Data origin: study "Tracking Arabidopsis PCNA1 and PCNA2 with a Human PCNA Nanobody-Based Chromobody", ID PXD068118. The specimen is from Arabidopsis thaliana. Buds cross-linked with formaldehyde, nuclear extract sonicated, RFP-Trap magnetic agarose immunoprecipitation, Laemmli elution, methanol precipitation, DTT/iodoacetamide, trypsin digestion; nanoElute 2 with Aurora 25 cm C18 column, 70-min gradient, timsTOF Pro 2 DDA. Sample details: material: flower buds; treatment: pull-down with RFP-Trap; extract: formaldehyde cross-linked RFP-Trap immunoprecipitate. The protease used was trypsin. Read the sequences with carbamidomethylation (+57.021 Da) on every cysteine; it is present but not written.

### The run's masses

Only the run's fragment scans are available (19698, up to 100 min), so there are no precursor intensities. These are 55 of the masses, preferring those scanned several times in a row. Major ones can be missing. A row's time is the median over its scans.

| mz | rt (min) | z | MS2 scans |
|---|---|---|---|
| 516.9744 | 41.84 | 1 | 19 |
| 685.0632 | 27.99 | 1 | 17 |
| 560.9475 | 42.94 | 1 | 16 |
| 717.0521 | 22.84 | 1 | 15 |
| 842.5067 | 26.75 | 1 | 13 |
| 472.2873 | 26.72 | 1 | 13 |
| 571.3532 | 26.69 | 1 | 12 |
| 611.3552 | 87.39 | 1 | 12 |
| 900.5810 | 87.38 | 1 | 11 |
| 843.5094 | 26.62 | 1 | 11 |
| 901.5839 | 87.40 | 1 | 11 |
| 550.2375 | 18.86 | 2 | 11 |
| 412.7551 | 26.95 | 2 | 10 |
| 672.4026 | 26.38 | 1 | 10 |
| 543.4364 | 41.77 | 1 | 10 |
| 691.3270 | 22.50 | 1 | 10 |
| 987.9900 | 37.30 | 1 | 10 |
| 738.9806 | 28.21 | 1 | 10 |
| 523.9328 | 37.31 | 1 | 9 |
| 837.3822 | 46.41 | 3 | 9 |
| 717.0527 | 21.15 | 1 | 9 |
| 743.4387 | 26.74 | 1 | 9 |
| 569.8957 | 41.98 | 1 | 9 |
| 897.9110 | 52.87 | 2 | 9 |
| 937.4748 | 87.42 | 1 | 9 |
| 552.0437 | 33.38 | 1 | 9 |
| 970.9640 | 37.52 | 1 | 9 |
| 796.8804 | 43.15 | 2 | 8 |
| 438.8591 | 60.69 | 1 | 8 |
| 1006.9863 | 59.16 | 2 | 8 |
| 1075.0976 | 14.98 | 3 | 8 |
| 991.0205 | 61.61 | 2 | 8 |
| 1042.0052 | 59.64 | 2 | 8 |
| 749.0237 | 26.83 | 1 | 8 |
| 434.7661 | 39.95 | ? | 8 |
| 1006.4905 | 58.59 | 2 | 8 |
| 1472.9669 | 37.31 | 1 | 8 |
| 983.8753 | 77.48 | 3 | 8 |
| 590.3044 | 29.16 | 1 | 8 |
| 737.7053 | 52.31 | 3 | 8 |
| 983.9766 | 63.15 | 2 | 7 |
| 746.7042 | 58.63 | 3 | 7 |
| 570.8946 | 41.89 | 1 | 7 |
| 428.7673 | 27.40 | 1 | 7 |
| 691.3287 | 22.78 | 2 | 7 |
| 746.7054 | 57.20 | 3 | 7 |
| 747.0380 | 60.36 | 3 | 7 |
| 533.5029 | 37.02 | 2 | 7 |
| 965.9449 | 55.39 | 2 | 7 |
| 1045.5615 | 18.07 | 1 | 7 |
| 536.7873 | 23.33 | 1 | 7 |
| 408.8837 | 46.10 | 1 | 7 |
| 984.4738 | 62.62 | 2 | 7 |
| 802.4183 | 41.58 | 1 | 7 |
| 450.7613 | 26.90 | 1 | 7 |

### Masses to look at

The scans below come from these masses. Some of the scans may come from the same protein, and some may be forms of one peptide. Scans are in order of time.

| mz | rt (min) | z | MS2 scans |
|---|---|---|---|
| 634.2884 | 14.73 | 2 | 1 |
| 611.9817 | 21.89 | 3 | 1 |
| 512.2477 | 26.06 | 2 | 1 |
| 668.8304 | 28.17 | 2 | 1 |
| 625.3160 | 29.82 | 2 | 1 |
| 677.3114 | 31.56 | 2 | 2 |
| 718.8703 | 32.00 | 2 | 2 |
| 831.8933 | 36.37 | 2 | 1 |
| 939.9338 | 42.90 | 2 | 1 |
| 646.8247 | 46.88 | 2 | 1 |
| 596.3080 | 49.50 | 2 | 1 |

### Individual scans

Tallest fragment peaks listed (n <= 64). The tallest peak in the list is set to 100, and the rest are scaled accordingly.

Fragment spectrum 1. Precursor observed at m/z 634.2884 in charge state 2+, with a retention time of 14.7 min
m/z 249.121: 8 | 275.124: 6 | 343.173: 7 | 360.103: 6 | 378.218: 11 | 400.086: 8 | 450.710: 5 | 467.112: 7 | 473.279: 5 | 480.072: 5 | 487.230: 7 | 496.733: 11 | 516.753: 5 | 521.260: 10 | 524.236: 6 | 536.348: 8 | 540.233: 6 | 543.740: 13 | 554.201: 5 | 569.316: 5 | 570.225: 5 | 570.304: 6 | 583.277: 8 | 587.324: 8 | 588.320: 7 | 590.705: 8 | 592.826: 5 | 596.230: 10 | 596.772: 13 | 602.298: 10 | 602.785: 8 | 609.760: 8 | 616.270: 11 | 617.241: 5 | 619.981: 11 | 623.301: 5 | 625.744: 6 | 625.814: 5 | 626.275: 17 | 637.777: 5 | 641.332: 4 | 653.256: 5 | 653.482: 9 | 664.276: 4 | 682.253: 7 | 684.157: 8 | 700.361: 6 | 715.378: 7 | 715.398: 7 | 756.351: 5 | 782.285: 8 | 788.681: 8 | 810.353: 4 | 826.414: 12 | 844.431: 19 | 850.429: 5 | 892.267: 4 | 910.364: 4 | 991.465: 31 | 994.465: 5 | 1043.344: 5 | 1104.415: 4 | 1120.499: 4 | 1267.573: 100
Explained peaks: precursor (1267.573), y8 (991.465), y7 (844.431), b9++ (596.772), y7-H2O (826.414), y5 (587.324), a2 (249.121), y6 (715.378), y8-H2O++ (487.230), y3-NH3 (343.173), y5-NH3 (570.304), b8-NH3++ (524.236), y4 (473.279), y9 (1120.499)
Rank 1: FEM[Oxidation]EQNLRQG (prob. 0.99)

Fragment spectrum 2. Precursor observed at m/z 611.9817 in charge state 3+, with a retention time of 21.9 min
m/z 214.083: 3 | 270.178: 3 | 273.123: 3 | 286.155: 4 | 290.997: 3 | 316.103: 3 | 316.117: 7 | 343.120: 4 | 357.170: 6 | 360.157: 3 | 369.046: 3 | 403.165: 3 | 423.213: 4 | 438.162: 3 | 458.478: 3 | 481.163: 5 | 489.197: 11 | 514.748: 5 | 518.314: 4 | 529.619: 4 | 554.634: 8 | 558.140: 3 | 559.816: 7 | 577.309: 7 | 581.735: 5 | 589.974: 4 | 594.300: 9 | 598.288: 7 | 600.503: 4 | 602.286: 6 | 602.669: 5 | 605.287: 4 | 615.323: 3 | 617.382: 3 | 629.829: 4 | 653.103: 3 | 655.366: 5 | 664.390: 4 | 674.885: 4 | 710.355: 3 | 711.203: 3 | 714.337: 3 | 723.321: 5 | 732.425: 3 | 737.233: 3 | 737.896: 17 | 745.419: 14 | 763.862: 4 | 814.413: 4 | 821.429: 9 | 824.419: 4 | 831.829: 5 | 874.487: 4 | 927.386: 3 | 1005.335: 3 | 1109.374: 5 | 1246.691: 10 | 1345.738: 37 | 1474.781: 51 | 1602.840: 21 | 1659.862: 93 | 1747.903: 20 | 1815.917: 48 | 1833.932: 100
Explained peaks: precursor (1833.932), y15 (1659.862), y13 (1474.781), y12 (1345.738), y14 (1602.840), y13++ (737.896), y6 (745.419), b5 (489.197), y11 (1246.691), y15-H2O++ (821.429), y10++ (559.816), b4-NH3 (343.120), y11-NH3++ (615.323), b4 (360.157), b3-H2O (214.083)
Rank 1: SSGQEVQSSAKEVTQLR (prob. 0.75)

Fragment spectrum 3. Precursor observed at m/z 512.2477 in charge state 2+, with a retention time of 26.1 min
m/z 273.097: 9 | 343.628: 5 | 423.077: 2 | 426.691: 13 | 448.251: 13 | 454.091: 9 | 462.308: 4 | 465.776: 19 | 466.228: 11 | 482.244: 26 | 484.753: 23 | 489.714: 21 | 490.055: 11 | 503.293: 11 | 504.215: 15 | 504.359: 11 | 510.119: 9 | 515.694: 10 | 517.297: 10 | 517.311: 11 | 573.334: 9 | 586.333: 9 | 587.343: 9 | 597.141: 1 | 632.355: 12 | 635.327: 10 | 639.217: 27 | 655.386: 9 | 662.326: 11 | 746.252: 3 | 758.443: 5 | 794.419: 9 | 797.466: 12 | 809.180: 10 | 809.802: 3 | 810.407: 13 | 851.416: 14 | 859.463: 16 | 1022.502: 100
Explained peaks: none made
Rank 1: unidentified

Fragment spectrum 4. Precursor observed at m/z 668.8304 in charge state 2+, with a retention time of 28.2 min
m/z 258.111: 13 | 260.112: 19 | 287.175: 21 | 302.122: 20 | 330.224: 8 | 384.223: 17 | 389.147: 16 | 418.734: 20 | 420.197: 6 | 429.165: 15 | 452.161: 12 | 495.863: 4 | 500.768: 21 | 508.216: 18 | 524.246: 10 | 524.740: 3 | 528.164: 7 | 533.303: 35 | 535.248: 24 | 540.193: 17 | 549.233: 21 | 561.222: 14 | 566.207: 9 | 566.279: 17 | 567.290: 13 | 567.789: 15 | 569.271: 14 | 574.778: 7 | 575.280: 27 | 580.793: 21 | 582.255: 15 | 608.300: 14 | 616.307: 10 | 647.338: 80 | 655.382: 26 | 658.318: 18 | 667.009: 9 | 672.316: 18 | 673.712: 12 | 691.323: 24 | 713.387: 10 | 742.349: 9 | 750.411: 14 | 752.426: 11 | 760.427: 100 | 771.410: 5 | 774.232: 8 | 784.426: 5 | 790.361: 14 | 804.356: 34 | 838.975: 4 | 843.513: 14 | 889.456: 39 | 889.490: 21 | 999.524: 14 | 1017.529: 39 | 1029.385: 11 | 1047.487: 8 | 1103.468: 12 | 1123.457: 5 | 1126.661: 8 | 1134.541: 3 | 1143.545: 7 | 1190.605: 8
Explained peaks: y7 (760.427), y6 (647.338), y9 (1017.529), y5 (533.303), b7 (804.356), b10++ (580.793), y10-NH3++ (566.279), internal MQE (389.147), y9-H2O (999.524), b9++ (524.246), b11++ (616.307), b9 (1047.487), b10-NH3 (1143.545)
Rank 1: STMQELNSRLAS (prob. 0.99)

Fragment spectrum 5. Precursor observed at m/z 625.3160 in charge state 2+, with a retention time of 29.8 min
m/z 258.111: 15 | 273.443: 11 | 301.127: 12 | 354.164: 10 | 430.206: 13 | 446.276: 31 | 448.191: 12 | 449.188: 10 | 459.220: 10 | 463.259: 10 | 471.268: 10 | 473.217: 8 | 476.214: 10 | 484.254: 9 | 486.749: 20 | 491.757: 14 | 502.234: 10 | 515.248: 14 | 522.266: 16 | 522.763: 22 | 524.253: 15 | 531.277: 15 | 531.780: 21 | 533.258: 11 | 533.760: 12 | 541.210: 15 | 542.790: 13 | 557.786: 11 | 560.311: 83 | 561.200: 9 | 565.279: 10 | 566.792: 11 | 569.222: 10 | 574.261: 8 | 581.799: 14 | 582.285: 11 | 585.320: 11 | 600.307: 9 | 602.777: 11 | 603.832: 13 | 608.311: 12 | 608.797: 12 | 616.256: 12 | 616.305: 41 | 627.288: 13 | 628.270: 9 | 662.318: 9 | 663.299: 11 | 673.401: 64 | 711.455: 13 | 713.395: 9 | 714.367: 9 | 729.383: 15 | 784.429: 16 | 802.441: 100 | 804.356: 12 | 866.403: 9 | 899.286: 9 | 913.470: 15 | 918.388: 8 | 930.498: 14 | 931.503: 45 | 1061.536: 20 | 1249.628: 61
Against scan 4, this peptide measures about 87.03 Da lighter. Recurring here: scan 4's b7 and b9++. Shifted by that mass: that scan's y5 to 446.276 (y4 here), y6 to 560.311 (y5 here), y7 to 673.401 (y6 here), y9 to 930.498 (y8 here).
Explained peaks: y7 (802.441), y5 (560.311), y6 (673.401), precursor (1249.628), precursor-H2O++ (616.305), y4 (446.276), y9-NH3++ (522.763), y9 (1061.536), y7-H2O (784.429), y9-H2O++ (522.266), b9++ (524.253), y9++ (531.277), internal QE (258.111), y8-NH3 (913.470), y8 (930.498), b9-H2O++ (515.248), y10++ (581.799), b4 (448.191), b7 (804.356), internal MQEL (502.234), internal LNSR (471.268)
Rank 1: STMQELNSRLA (prob. 0.99)

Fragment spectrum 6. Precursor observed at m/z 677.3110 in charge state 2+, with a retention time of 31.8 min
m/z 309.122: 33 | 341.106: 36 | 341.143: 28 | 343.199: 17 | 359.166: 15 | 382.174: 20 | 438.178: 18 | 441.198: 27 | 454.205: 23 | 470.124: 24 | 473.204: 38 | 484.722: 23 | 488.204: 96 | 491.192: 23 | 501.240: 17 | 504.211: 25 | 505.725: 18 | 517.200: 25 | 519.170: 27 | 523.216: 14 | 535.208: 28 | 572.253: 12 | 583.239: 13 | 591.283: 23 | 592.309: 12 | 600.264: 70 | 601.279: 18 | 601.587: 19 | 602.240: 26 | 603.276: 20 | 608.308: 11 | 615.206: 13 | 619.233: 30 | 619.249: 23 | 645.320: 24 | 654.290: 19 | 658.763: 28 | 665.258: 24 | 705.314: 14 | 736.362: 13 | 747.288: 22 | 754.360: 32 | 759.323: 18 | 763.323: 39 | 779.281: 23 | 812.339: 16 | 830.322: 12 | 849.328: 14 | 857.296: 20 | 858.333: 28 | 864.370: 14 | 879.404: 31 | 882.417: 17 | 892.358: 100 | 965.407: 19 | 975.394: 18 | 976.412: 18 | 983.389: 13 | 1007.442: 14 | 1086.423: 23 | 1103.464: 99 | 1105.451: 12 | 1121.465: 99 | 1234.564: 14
Explained peaks: b7 (892.358), b9 (1121.465), b9-H2O (1103.464), b5 (600.264), b6 (763.323), y6 (754.360), b8-H2O (975.394), y7 (882.417), y3-H2O (343.199), b10 (1234.564), a7 (864.370), b5-NH3 (583.239), y6-H2O (736.362)
Rank 1: DIENQYETQIT (prob. 0.99)

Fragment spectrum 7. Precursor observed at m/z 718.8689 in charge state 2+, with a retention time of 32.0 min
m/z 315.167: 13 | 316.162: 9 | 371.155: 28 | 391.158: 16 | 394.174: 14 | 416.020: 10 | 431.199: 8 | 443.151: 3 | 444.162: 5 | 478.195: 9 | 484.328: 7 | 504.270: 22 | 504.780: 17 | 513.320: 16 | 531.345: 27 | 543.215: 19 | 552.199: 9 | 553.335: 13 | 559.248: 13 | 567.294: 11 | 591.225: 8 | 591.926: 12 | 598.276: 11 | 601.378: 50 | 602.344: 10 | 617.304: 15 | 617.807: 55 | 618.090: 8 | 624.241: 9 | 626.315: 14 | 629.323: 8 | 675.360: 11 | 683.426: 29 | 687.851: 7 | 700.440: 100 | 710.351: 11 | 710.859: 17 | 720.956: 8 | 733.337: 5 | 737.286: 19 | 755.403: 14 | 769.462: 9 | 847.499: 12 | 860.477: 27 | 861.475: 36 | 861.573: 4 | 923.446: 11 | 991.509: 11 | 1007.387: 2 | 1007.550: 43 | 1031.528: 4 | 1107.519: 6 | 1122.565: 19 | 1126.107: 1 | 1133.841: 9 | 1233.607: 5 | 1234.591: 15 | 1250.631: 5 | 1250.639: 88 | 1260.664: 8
Explained peaks: y6 (700.440), y5 (601.378), y8 (1007.550), y6-NH3 (683.426), y7 (860.477), y8++ (504.270), b6 (737.286), y9 (1122.565), precursor-NH3++ isotope (710.859), y4-NH3 (513.320), internal QDF (391.158), y10-NH3++ (617.304), b5-H2O (559.248), b3 (315.167), precursor-NH3++ (710.351), y11++ (675.360), y10 (1250.631), y10-NH3 (1233.607)
Rank 1: SVQDFCVANLKR (prob. 0.99)

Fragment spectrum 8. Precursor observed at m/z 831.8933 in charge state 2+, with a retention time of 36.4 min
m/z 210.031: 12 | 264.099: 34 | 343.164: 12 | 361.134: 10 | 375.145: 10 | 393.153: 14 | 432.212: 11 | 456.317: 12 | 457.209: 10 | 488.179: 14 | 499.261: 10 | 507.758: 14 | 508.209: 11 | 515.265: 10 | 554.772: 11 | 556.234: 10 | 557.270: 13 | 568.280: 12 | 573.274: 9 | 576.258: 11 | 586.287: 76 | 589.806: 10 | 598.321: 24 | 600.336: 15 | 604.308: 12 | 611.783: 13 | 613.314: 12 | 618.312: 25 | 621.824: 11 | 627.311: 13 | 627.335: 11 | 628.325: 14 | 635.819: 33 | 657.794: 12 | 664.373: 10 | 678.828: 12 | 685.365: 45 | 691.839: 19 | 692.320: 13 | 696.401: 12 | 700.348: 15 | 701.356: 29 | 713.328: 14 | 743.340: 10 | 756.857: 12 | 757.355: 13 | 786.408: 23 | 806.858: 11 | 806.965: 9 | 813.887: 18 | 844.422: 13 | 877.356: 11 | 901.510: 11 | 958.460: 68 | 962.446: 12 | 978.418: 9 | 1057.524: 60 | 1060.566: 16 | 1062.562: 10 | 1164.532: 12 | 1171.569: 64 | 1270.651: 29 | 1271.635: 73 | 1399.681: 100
Explained peaks: b13 (1399.681), b11++ (586.287), b9 (958.460), b11 (1171.569), b10 (1057.524), b6 (685.365), y2 (264.099), b12++ (635.819), b12 (1270.651), b5 (598.321), b7 (786.408), b13-NH3++ (691.839), b13++ (700.348), b12-NH3++ (627.311), b14-NH3++ (757.355), y11 (1164.532), b14-H2O++ (756.857), y8 (877.356), internal STGD (361.134), b4 (499.261), y9 (978.418)
Rank 1: DLRNVSTGDVNVEMN (prob. 0.99)

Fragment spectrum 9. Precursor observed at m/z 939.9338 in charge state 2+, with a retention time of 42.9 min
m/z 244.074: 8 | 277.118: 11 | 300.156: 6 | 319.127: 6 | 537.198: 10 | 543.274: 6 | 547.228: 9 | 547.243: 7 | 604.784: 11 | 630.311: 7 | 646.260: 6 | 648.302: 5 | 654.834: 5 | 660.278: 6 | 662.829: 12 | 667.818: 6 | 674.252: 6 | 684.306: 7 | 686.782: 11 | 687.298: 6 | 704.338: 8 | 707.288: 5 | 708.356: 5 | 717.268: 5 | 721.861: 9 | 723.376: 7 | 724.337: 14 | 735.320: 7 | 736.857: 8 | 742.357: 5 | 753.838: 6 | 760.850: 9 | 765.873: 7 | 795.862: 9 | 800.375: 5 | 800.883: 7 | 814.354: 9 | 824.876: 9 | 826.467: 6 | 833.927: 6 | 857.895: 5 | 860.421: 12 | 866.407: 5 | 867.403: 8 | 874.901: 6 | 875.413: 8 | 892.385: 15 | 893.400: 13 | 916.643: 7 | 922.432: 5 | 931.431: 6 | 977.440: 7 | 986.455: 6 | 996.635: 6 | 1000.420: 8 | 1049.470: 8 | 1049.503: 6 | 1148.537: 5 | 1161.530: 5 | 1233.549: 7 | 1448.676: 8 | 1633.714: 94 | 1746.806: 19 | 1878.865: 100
Explained peaks: precursor (1878.865), b14 (1633.714), b15 (1746.806), b7 (892.385), b12++ (724.337), y12-H2O++ (662.829), b2 (277.118), b4 (537.198), y8-NH3 (814.354), y5 (547.243), b10 (1233.549), precursor-NH3++ (931.431), internal ADI (300.156), y15-NH3++ (857.895), y15++ (866.407)
Rank 1: FEMEQNLRQGVDADIN (prob. 0.99)

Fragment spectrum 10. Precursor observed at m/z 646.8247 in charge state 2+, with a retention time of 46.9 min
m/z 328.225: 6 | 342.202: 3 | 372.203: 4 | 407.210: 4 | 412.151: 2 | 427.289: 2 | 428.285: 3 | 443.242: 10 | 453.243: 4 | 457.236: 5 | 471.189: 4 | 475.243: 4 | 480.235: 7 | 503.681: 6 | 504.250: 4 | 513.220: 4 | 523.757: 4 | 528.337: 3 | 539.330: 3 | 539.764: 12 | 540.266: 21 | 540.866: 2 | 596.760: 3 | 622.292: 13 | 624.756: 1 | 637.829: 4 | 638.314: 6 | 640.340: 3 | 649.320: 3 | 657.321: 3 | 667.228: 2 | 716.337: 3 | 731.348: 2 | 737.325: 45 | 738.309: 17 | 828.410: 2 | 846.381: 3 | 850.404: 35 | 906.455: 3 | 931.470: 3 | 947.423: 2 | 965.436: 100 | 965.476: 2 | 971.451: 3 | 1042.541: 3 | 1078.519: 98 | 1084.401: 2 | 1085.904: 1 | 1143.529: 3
Explained peaks: y8 (965.436), y9 (1078.519), y6 (737.325), y7 (850.404), y5 (622.292), y9++ (539.764), b4 (443.242), precursor-NH3++ (638.314), b3 (328.225), y3 (407.210), precursor-H2O++ (637.829), b9 (1042.541), internal LLD (342.202), y8-H2O (947.423)
Rank 1: TLLDIDNTRMT (prob. 0.99)

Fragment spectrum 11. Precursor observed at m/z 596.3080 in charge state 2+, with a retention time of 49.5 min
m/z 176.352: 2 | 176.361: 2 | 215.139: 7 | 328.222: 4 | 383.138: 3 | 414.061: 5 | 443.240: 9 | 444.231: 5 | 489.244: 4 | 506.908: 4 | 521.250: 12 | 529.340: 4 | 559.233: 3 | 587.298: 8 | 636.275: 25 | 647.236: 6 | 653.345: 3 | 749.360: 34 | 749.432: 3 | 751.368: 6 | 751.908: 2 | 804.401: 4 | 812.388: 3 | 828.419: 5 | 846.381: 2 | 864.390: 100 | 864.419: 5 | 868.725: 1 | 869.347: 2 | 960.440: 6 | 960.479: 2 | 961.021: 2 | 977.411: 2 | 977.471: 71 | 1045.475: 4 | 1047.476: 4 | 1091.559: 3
Compared with scan 10, this peptide measures about 101.03 Da lighter. Recurring here: that scan's b3. Moved by the same mass, divided by the ion's charge: scan 10's y5 to 521.250 (y4 here), y7 to 749.360 (y6 here), y8 to 864.390 (y7 here), y9 to 977.471 (y8 here), y9++ to 489.244 (y8++ here).
Explained peaks: y7 (864.390), y8 (977.471), y6 (749.360), y5 (636.275), y4 (521.250), precursor-H2O++ (587.298), b2 (215.139), y8-NH3 (960.440), y8++ (489.244), b3 (328.222), b6-H2O (653.345), y7-H2O (846.381)
Rank 1: TLLDIDNTRM (prob. 0.99)

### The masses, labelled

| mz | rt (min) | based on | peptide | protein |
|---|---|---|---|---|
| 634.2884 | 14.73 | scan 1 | FEM[Oxidation]EQNLRQG | KRT9 of Homo sapiens (or a close relative), a contaminant |
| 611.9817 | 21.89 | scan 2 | SSGQEVQSSAKEVTQLR (uncertain) | KRT9 of Homo sapiens (or a close relative), a contaminant, if the peptide is right |
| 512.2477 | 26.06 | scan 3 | unknown | - |
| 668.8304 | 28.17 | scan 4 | STMQELNSRLAS | KRT9 of Homo sapiens (or a close relative), a contaminant |
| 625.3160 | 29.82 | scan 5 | STMQELNSRLA | KRT9 of Homo sapiens (or a close relative), a contaminant |
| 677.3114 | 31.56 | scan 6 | DIENQYETQIT | KRT9 of Homo sapiens (or a close relative), a contaminant |
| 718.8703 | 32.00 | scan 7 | SVQDFCVANLKR | GLP1 |
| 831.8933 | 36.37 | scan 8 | DLRNVSTGDVNVEMN | KRT10 of Homo sapiens (or a close relative), a contaminant |
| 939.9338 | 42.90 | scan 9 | FEMEQNLRQGVDADIN | KRT9 of Homo sapiens (or a close relative), a contaminant |
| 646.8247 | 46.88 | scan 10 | TLLDIDNTRMT | KRT9 of Homo sapiens (or a close relative), a contaminant |
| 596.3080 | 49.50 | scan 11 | TLLDIDNTRM | KRT9 of Homo sapiens (or a close relative), a contaminant |

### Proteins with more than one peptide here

- Scans 1, 4, 5, 6, 9, 10 and 11: 7 peptides of Keratin, type I cytoskeletal 9 (KRT9, P35527, Homo sapiens), a common contaminant. These scans cover residues 155-166, 225-235, 243-258 and 340-350 of its 623 residues. Scan 2 may belong here too.